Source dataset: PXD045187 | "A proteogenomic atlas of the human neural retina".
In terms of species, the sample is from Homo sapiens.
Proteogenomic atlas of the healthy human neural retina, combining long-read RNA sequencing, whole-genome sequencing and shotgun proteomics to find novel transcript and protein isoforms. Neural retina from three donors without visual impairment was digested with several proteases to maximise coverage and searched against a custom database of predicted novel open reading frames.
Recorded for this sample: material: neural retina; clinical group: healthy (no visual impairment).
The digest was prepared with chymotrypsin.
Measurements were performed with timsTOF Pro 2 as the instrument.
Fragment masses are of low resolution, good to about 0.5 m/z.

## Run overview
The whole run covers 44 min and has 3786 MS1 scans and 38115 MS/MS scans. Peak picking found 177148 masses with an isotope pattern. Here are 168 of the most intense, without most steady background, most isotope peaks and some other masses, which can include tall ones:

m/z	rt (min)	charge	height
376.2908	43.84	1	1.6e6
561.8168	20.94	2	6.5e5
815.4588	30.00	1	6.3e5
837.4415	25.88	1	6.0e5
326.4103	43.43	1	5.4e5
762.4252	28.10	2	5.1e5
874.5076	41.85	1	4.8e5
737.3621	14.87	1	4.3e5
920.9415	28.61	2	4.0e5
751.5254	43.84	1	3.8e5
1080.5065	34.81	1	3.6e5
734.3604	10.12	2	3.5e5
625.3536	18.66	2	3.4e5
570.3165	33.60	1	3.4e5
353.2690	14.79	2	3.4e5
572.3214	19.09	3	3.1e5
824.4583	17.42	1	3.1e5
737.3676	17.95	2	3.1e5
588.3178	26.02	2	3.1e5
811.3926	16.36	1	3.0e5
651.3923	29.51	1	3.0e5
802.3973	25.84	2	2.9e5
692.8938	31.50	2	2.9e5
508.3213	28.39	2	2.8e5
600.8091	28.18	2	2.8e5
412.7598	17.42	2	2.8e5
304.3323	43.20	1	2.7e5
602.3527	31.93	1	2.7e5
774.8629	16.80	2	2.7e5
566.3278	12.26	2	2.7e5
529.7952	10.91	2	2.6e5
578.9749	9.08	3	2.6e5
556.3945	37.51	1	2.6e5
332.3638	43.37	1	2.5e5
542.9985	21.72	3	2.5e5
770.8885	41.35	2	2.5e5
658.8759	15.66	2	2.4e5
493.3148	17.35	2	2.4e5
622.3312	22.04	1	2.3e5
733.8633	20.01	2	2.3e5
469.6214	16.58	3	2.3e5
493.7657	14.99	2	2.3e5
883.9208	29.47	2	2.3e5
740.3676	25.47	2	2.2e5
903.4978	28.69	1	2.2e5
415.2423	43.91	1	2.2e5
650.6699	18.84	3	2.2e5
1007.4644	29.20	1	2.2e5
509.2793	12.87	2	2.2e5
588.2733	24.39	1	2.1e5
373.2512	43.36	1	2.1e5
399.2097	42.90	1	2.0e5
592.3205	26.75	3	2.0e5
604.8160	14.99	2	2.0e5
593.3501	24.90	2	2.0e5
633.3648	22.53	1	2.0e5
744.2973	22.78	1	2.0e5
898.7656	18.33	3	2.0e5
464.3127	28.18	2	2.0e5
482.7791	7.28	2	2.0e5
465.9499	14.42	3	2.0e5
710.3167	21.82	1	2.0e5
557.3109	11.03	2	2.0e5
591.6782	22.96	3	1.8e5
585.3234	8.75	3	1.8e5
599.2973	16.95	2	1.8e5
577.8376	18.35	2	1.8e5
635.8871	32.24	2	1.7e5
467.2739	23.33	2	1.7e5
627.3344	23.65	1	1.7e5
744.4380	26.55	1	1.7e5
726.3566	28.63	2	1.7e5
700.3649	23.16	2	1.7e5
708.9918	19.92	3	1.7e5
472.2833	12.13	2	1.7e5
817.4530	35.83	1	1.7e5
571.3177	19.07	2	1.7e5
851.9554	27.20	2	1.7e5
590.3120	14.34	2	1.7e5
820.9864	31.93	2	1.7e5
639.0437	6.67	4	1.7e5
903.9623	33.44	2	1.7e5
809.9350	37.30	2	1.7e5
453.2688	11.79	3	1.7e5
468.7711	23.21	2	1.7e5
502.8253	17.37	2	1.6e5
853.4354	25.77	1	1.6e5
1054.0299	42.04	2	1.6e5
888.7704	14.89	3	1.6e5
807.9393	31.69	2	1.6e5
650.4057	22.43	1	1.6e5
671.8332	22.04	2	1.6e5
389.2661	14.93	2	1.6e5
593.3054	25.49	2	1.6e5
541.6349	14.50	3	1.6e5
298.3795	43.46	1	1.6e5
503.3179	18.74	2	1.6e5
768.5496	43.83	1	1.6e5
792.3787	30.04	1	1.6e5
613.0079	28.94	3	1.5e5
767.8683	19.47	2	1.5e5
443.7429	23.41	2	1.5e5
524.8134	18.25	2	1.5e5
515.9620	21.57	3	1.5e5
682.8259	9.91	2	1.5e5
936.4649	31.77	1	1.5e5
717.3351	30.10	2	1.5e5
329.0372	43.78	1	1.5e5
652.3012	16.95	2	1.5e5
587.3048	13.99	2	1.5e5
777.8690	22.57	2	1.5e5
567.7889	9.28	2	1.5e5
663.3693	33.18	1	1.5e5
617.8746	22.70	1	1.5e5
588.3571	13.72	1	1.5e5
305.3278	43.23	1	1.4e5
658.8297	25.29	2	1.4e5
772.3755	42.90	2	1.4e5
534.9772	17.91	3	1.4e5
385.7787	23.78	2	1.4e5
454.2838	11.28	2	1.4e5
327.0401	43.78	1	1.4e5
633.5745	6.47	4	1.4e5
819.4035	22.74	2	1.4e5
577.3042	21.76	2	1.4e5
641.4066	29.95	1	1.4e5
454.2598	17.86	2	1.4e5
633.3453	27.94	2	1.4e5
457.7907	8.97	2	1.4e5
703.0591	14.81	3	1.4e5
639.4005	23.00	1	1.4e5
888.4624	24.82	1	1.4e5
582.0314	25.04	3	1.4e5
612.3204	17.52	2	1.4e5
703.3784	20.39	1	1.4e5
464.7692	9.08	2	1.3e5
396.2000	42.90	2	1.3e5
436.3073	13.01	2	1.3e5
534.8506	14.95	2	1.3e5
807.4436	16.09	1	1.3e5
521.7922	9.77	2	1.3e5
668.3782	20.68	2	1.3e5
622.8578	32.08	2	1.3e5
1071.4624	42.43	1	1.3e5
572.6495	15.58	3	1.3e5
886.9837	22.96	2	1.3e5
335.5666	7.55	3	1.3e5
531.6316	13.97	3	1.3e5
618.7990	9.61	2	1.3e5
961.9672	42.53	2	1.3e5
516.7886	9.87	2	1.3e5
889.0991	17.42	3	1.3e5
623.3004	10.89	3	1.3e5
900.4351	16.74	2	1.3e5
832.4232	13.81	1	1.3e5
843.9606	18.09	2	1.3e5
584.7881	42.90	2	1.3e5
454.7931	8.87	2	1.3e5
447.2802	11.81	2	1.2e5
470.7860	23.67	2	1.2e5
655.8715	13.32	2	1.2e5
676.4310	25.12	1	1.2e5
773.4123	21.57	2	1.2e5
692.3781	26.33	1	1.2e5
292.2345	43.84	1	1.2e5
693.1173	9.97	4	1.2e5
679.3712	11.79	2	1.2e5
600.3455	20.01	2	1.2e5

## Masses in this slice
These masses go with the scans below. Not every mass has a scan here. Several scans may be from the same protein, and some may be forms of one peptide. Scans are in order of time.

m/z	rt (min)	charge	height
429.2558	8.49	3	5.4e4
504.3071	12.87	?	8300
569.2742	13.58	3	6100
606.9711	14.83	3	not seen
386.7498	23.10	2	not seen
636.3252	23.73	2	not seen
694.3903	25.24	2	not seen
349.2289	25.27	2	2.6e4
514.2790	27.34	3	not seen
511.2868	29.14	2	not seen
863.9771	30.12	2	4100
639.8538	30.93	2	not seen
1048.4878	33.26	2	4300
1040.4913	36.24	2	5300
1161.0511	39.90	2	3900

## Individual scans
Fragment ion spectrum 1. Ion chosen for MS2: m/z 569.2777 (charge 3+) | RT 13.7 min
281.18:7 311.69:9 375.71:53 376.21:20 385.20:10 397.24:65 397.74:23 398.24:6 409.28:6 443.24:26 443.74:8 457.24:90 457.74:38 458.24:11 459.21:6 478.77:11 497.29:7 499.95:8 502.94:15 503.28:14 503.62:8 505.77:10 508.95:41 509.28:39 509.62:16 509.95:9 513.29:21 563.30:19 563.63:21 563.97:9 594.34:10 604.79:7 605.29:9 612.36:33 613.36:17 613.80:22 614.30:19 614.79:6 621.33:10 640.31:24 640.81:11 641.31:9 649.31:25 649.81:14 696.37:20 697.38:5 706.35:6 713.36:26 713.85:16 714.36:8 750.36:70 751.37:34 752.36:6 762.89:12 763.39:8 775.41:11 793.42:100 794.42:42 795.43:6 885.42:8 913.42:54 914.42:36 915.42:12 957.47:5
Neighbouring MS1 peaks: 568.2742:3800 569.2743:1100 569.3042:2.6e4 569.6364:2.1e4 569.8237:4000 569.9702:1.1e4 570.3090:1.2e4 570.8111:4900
What each peak is: y2 281.18; y3 409.28; y6 696.37; y7 793.42; y7^2+ 397.24; y8^2+ 478.77; b5 621.33; b6 750.36; b6^2+ 375.71; b7 913.42; b7^2+ 457.24; b8^2+ 505.77; b10^2+ 613.80; b11^2+ 649.31; b12^2+ 713.36; b13^2+ 762.89; b13^3+ 508.95; b10-H2O^2+ 604.79; b11-H2O^2+ 640.31; precursor-H2O^3+ 563.63; y6 13C 697.38; b6 13C 751.37; y7 13C 794.42; b7 13C 914.42
Match: HRTPEEYPESAKVY
Match probability: 99%
Source protein: N(G),N(G)-dimethylarginine dimethylaminohydrolase 1 (DDAH1, O94760)

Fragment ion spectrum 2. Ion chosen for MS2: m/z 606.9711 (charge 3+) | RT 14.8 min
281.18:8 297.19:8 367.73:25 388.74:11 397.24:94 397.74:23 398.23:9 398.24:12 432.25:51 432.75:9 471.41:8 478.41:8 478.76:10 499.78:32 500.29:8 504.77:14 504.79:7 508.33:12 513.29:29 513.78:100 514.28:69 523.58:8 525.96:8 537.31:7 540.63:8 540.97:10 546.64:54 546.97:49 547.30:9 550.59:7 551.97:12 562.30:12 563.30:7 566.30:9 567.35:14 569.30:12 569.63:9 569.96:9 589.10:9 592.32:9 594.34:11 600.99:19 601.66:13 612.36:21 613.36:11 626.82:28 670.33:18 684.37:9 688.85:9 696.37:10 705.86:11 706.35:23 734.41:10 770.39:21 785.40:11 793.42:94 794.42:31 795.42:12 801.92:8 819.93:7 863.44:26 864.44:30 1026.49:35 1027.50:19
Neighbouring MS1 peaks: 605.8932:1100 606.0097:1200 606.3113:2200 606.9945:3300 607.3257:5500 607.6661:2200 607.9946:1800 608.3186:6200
Compared with scan 1, this peptide measures about 113.08 Da heavier. The peaks in common include scan 1's y2, y6, y7, y7^2+ and y8^2+. Shifted by that mass, divided by the ion's charge: scan 1's b5 to 734.41 (b6 here), b6 to 863.44 (b7 here), b6^2+ to 432.25 (b7^2+ here), b7 to 1026.49 (b8 here), b8^2+ to 562.30 (b9^2+ here).
What each peak is: y2 281.18; y5 567.35; y6 696.37; y7 793.42; y7^2+ 397.24; y8^2+ 478.76; b4 508.33; b6 734.41; b6^2+ 367.73; b7 863.44; b7^2+ 432.25; b8 1026.49; b9^2+ 562.30; b10^2+ 626.82; b11^2+ 670.33; b12^2+ 705.86; b14^3+ 546.64; b8-H2O^2+ 504.79; b8^2+ or b13^3+ 513.78; precursor-H2O^3+ 600.99; y7 13C 794.42; b8 13C 1027.50
Match: LHRTPEEYPESAKVY
Match probability: 99%
Source protein: N(G),N(G)-dimethylarginine dimethylaminohydrolase 1 (DDAH1, O94760)

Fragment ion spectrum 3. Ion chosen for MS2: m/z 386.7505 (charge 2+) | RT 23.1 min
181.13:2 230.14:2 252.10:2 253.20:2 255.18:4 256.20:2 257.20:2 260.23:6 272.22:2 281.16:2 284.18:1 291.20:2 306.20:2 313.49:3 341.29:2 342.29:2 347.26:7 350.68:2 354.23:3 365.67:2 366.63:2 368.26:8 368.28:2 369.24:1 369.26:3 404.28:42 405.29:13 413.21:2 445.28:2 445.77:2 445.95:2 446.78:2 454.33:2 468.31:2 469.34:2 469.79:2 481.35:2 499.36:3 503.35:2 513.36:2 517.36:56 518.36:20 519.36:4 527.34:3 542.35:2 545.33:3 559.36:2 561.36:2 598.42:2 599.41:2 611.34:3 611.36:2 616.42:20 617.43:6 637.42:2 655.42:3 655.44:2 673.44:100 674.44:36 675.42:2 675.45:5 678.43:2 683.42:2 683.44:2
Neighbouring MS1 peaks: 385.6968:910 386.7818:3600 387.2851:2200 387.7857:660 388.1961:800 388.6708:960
What each peak is: y2 260.23; y3 347.26; y4 404.28; y5 517.36; y6 616.42; y7 673.44; b4 369.26; y5-H2O 499.36; y7-H2O 655.42; y4 13C 405.29; y5 13C 518.36; y6 13C 617.43; y7 13C 674.44
Match: VGVLGSKL
Match probability: 99%
Source protein: N(G),N(G)-dimethylarginine dimethylaminohydrolase 1 (DDAH1, O94760)

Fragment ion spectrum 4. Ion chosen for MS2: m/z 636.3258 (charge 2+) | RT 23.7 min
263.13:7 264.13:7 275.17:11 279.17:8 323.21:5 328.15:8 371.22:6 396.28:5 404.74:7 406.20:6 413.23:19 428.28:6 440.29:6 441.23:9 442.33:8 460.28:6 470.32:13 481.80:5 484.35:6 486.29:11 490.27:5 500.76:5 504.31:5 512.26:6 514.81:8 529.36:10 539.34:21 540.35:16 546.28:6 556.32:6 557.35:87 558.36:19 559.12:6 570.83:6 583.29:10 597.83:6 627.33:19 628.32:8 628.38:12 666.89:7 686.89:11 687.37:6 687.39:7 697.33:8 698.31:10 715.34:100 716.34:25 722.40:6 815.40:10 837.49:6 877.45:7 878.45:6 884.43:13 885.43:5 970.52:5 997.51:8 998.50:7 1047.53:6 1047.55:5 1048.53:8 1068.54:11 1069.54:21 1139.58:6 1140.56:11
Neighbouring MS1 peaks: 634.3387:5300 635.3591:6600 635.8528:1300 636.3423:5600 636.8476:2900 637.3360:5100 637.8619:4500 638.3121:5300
What each peak is: y3 275.17; y7 715.34; b5 557.35; b8 884.43; b9 997.51; b10 1068.54; y4-NH3 371.22; y5-NH3 486.29; y7-H2O 697.33; y7-NH3 698.31; b4-H2O 440.29; b4-NH3 441.23; b5-H2O 539.34; a5 529.36; precursor-H2O^2+ 627.33; b5 13C 558.36; y7 13C 716.34; b8 13C 885.43
Match: DKLTVPDDIAAN
Match probability: 99%
Source protein: N(G),N(G)-dimethylarginine dimethylaminohydrolase 1 (DDAH1, O94760)

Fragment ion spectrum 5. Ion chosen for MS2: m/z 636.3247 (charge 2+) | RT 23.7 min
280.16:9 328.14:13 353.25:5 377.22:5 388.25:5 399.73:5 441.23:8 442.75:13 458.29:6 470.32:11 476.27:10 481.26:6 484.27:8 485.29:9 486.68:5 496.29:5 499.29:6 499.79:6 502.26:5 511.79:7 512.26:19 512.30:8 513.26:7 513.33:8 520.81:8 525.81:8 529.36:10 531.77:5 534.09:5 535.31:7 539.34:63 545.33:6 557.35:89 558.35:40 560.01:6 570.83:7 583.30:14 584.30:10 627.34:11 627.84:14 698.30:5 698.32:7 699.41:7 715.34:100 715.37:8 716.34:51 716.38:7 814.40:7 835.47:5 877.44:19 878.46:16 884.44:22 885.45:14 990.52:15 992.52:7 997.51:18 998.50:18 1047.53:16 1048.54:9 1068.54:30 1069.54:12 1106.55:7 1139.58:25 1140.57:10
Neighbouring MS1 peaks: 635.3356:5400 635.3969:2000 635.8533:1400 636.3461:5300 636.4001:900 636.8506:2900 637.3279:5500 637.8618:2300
Same precursor as scan 4 and at about the same time. The peaks in common include scan 4's b5, b8, b9, b10 and y7.
What each peak is: y4 388.25; y7 715.34; y8 814.40; b4 458.29; b5 557.35; b8 884.44; b8^2+ 442.75; b9 997.51; b10 1068.54; b11 1139.58; y5-H2O 485.29; y7-NH3 698.32; b4-NH3 441.23; b5-H2O 539.34; a5 529.36; precursor-H2O^2+ 627.34; b5 13C 558.35; b8 13C 885.45; b10 13C 1069.54; b11 13C 1140.57
Match: DKLTVPDDIAAN
Match probability: 99%
Source protein: N(G),N(G)-dimethylarginine dimethylaminohydrolase 1 (DDAH1, O94760)

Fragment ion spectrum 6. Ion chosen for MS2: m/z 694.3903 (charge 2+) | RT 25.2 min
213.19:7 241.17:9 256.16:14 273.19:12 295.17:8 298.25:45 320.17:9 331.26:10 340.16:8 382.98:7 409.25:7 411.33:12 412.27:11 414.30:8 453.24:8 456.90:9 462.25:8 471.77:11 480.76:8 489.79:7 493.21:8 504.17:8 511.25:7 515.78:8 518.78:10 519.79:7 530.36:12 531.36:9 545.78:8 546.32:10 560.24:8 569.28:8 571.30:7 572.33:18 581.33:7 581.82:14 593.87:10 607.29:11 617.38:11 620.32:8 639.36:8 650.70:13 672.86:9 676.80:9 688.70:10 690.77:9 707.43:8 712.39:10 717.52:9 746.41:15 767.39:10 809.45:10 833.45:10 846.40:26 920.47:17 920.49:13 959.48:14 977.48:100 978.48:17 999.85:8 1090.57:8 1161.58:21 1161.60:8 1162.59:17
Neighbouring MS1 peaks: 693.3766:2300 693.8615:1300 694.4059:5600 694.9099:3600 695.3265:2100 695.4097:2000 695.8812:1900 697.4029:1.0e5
What each peak is: y3 331.26; y5 530.36; y6 617.38; y7 746.41; y8 833.45; y9 920.47; y10 977.48; y11 1090.57; y11^2+ 545.78; y12 1161.58; y12^2+ 581.33; b3 298.25; b4 411.33; y10-H2O 959.48; y10 13C 978.48
Match: LIAIGSSESAQKAL
Match probability: 99%
Source protein: N(G),N(G)-dimethylarginine dimethylaminohydrolase 1 (DDAH1, O94760)

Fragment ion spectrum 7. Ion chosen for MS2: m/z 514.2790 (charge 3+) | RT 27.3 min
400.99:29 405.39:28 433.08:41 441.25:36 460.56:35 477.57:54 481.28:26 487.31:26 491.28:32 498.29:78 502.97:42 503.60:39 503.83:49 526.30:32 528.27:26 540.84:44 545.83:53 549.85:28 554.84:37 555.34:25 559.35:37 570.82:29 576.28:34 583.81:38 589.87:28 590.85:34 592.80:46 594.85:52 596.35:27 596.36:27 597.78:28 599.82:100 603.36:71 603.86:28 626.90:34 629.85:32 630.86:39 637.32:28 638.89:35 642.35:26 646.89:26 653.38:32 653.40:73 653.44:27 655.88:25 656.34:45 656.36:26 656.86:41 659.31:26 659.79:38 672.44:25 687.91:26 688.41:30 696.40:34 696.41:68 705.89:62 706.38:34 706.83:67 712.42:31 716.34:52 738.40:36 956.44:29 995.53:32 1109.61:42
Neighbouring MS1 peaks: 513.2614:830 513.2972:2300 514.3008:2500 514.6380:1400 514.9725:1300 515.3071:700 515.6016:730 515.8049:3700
What each peak is: y4 433.08; y6 659.31; y11^2+ 642.35; y12^2+ 706.83; b8 995.53; b8^2+ 498.29; b9^2+ 554.84; b10^2+ 603.36; b12^2+ 696.41; y5-H2O 528.27; b4-H2O 481.28; b5-H2O 596.35
Match: EKLKDHMLIPVSM
Match probability: 99%
Source protein: N(G),N(G)-dimethylarginine dimethylaminohydrolase 1 (DDAH1, O94760)

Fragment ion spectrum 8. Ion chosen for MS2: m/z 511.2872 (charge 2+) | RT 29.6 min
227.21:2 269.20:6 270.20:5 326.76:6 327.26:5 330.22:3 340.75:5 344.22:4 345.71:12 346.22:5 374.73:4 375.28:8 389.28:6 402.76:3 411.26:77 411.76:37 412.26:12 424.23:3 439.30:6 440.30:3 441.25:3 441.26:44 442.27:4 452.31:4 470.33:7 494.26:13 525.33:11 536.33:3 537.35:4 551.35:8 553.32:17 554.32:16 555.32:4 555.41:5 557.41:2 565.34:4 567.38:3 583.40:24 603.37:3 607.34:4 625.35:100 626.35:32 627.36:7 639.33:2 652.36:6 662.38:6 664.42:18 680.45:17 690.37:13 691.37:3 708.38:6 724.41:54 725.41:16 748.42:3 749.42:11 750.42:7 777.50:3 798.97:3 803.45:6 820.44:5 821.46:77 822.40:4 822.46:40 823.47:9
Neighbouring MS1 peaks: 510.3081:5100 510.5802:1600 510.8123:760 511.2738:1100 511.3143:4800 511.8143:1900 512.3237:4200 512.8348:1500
What each peak is: y2 269.20; y4 439.30; y5 554.32; y6 625.35; y7 724.41; y8 821.46; y8^2+ 411.26; b6 583.40; y5-H2O 536.33; y6-H2O 607.34; y8-H2O 803.45; b6-H2O 565.34; y6 13C 626.35; y7 13C 725.41; y8 13C 822.40
Match: TVPVADGLHL
Match probability: 99%
Source protein: N(G),N(G)-dimethylarginine dimethylaminohydrolase 1 (DDAH1, O94760)

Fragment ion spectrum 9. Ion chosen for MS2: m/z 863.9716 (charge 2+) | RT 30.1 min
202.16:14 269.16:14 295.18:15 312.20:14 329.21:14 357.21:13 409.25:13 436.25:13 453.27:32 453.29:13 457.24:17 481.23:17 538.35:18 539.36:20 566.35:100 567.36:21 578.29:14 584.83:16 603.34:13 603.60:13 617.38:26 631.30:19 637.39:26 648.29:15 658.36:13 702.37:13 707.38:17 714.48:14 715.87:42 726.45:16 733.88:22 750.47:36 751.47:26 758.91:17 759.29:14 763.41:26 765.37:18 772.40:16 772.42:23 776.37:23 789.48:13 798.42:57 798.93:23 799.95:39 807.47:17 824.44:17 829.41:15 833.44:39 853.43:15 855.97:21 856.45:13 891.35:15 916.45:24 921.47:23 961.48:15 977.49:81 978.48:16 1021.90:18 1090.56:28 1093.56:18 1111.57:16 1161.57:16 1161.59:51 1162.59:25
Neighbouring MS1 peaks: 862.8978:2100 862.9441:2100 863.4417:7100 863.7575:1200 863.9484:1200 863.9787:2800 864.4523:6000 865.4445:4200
Relative to scan 6, this peptide measures about 339.16 Da heavier. Recurring here: that scan's y6, y8, y10, y11 and y12. Moved by the same mass: scan 6's b3 to 637.39 (b7 here), b4 to 750.47 (b8 here).
What each peak is: y6 617.38; y8 833.44; y10 977.49; y11 1090.56; y12 1161.59; y16^2+ 799.95; b5 453.27; b6 566.35; b7 637.39; b8 750.47; b9 807.47; b17^2+ 798.42; b5-NH3 436.25; b9-H2O 789.48; b12-NH3 1093.56; a4 312.20; a6 538.35; b6 13C 567.36; y10 13C 978.48; y12 13C 1162.59
Match: AGPNLIAIGSSESAQKAL
Match probability: 99%
Source protein: N(G),N(G)-dimethylarginine dimethylaminohydrolase 1 (DDAH1, O94760)

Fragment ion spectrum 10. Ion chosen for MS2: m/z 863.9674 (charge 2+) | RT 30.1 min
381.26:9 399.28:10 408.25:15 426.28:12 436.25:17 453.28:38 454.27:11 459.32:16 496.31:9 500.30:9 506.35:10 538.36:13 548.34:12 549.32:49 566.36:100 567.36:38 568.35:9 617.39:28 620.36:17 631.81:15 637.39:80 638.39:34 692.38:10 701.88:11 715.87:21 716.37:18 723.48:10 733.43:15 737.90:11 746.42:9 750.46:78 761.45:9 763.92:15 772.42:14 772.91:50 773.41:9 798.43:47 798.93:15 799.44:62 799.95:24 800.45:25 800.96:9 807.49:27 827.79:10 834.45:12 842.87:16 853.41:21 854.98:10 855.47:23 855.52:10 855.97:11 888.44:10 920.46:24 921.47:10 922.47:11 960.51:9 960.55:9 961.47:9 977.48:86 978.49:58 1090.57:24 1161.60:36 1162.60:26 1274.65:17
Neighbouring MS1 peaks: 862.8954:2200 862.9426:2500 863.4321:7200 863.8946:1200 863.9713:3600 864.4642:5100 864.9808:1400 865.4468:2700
Same precursor as scan 9 and at about the same time. Recurring here: that scan's b8, b9, b17^2+, y6, y10, y11, y12 and y16^2+.
What each peak is: y4 459.32; y6 617.39; y7 746.42; y9 920.46; y10 977.48; y11 1090.57; y12 1161.60; y13 1274.65; y16^2+ 799.95; b5 453.28; b6 566.36; b7 637.39; b8 750.46; b9 807.49; b17^2+ 798.43; y10-NH3 960.51; b5-NH3 436.25; b6-H2O 548.34; b6-NH3 549.32; b7-NH3 620.36; b8-NH3 733.43; a6 538.36; precursor-H2O^2+ 854.98; b5 13C 454.27; b6 13C 567.36; b7 13C 638.39; y9 13C 921.47; y10 13C 978.49; y12 13C 1162.60
Match: AGPNLIAIGSSESAQKAL
Match probability: 99%
Source protein: N(G),N(G)-dimethylarginine dimethylaminohydrolase 1 (DDAH1, O94760)

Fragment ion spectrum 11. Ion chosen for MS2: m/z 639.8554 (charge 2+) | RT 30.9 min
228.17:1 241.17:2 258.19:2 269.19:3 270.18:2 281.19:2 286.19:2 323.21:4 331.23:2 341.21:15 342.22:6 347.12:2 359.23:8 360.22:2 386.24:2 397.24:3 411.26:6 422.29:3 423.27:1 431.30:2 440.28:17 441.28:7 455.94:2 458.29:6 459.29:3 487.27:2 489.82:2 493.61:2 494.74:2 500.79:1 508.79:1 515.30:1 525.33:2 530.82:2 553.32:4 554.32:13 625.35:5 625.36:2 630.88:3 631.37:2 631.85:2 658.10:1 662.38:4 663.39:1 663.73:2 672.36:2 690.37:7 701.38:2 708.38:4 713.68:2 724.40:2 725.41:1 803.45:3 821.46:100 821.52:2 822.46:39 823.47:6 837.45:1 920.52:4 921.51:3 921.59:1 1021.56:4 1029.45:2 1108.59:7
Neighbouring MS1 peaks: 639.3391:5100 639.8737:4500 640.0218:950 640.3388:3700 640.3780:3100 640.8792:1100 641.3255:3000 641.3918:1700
Relative to scan 8, the neutral mass is about 257.14 Da heavier. The peaks in common include scan 8's y2, y5, y6, y7, y8 and y8^2+.
What each peak is: y2 269.19; y5 554.32; y6 625.35; y7 724.40; y8 821.46; y8^2+ 411.26; y9 920.52; y10 1021.56; y11 1108.59; b4 359.23; b5 458.29; y4-NH3 422.29; y8-H2O 803.45; b3-NH3 241.17; b4-H2O 341.21; b5-H2O 440.28; b8-NH3 708.38; precursor-H2O^2+ 630.88; b4 13C 360.22
Match: AVSTVPVADGLHL
Match probability: 99%
Source protein: N(G),N(G)-dimethylarginine dimethylaminohydrolase 1 (DDAH1, O94760)

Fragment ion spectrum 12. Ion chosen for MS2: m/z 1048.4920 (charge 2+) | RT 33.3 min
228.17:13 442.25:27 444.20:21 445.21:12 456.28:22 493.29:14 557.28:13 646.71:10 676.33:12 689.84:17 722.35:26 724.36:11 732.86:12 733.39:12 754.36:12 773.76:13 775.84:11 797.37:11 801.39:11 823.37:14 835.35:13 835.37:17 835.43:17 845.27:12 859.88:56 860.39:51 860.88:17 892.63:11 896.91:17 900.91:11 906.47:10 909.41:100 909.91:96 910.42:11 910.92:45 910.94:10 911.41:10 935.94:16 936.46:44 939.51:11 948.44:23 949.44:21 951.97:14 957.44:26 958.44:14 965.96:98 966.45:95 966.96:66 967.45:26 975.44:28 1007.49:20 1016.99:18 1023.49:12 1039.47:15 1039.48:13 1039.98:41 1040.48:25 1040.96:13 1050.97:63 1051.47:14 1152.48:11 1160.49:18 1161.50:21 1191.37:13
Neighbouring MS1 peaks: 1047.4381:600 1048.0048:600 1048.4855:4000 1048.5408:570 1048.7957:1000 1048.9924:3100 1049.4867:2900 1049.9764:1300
What each peak is: y4 493.29; y7 722.35; y8 835.37; y9 936.46; y10 1007.49; b2 228.17; b4 456.28; b8 975.44; b10 1160.49; b16^2+ 859.88; b17^2+ 909.41; b18^2+ 965.96; b8-H2O 957.44; precursor-H2O^2+ 1039.47
Match: NIVEM[Oxidation]KDENATLDGGDVLF
Match probability: 99%
Source protein: N(G),N(G)-dimethylarginine dimethylaminohydrolase 1 (DDAH1, O94760)

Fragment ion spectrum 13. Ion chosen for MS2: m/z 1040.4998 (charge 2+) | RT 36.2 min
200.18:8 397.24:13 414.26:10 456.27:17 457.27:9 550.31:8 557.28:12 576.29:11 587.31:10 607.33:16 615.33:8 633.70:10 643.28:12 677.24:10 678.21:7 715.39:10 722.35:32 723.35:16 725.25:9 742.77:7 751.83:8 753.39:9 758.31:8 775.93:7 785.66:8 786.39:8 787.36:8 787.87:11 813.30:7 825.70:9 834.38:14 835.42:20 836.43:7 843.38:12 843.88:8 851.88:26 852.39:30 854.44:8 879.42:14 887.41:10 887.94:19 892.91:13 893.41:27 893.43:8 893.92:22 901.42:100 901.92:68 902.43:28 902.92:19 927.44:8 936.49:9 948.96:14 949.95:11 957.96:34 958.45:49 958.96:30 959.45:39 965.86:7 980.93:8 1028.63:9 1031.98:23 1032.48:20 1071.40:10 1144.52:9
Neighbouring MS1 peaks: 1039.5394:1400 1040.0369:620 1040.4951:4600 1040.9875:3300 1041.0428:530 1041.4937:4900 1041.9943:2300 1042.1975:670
Relative to scan 12, this peptide measures about 15.98 Da lighter. Shared peaks include that scan's b4, y7, y8 and y9. Shifted by that mass, divided by the ion's charge: that scan's b10 to 1144.52, b16^2+ to 851.88, b17^2+ to 901.42, b18^2+ to 958.45.
What each peak is: y5 550.31; y6 607.33; y7 722.35; y8 835.42; y9 936.49; b4 456.27; b5 587.31; b6 715.39; b10 1144.52; b16^2+ 851.88; b17^2+ 901.42; b18^2+ 958.45; b7-NH3 813.30; a2 200.18; y7 13C 723.35; y8 13C 836.43
Match: NIVEMKDENATLDGGDVLF
Match probability: 99%
Source protein: N(G),N(G)-dimethylarginine dimethylaminohydrolase 1 (DDAH1, O94760)

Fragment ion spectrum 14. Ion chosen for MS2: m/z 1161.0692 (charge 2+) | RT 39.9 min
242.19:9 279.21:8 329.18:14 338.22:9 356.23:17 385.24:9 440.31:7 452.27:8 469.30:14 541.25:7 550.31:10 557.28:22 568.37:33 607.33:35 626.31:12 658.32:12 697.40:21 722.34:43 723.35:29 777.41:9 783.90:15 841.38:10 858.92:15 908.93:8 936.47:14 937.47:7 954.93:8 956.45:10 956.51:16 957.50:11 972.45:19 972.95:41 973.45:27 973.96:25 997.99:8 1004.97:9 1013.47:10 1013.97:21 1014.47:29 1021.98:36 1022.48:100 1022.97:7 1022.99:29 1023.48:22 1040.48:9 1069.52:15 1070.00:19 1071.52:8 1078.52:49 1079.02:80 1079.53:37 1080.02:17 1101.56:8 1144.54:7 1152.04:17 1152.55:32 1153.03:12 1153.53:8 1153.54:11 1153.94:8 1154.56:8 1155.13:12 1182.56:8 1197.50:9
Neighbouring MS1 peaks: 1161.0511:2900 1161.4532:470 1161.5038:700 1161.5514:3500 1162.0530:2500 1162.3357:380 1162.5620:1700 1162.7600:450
Relative to scan 13, this peptide measures about 241.14 Da heavier. Shared peaks include scan 13's y6, y7 and y9. Shifted by that mass, divided by the ion's charge: scan 13's b4 to 697.40 (b6 here), b6 to 956.51 (b8 here), b16^2+ to 972.95 (b18^2+ here), b17^2+ to 1022.48 (b19^2+ here), b18^2+ to 1079.02 (b20^2+ here).
What each peak is: y2 279.21; y6 607.33; y7 722.34; y9 936.47; y19^2+ 1040.48; b2 242.19; b3 356.23; b4 469.30; b5 568.37; b6 697.40; b8 956.51; b9 1071.52; b18^2+ 972.95; b19^2+ 1022.48; b20^2+ 1079.02; b3-H2O 338.22; b4-NH3 452.27; b10-H2O 1182.56; y5 or b5-H2O 550.31; precursor-H2O^2+ 1152.55; y9 13C 937.47; b8 13C 957.50
Match: QLNIVEMKDENATLDGGDVLF
Match probability: 99%
Source protein: N(G),N(G)-dimethylarginine dimethylaminohydrolase 1 (DDAH1, O94760)

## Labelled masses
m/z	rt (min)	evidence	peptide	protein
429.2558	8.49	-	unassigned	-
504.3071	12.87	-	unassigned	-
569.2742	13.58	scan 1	HRTPEEYPESAKVY	DDAH1
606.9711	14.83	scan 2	LHRTPEEYPESAKVY	DDAH1
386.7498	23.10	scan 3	VGVLGSKL	DDAH1
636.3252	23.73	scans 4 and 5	DKLTVPDDIAAN	DDAH1
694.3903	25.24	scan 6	LIAIGSSESAQKAL	DDAH1
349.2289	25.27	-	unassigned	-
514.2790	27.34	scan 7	EKLKDHMLIPVSM	DDAH1
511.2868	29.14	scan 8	TVPVADGLHL	DDAH1
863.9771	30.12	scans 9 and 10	AGPNLIAIGSSESAQKAL	DDAH1
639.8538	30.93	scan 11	AVSTVPVADGLHL	DDAH1
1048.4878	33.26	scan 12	NIVEM[Oxidation]KDENATLDGGDVLF	DDAH1
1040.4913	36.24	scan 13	NIVEMKDENATLDGGDVLF	DDAH1
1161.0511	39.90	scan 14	QLNIVEMKDENATLDGGDVLF	DDAH1

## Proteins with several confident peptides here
- Scans 1, 2, 3, 4, 5, 6, 7, 8, 9, 10, 11, 12, 13 and 14: 11 peptides of N(G),N(G)-dimethylarginine dimethylaminohydrolase 1 (DDAH1, O94760). These scans cover residues 51-58, 113-133, 162-174, 181-198, 210-221 and 235-262 of its 285 residues.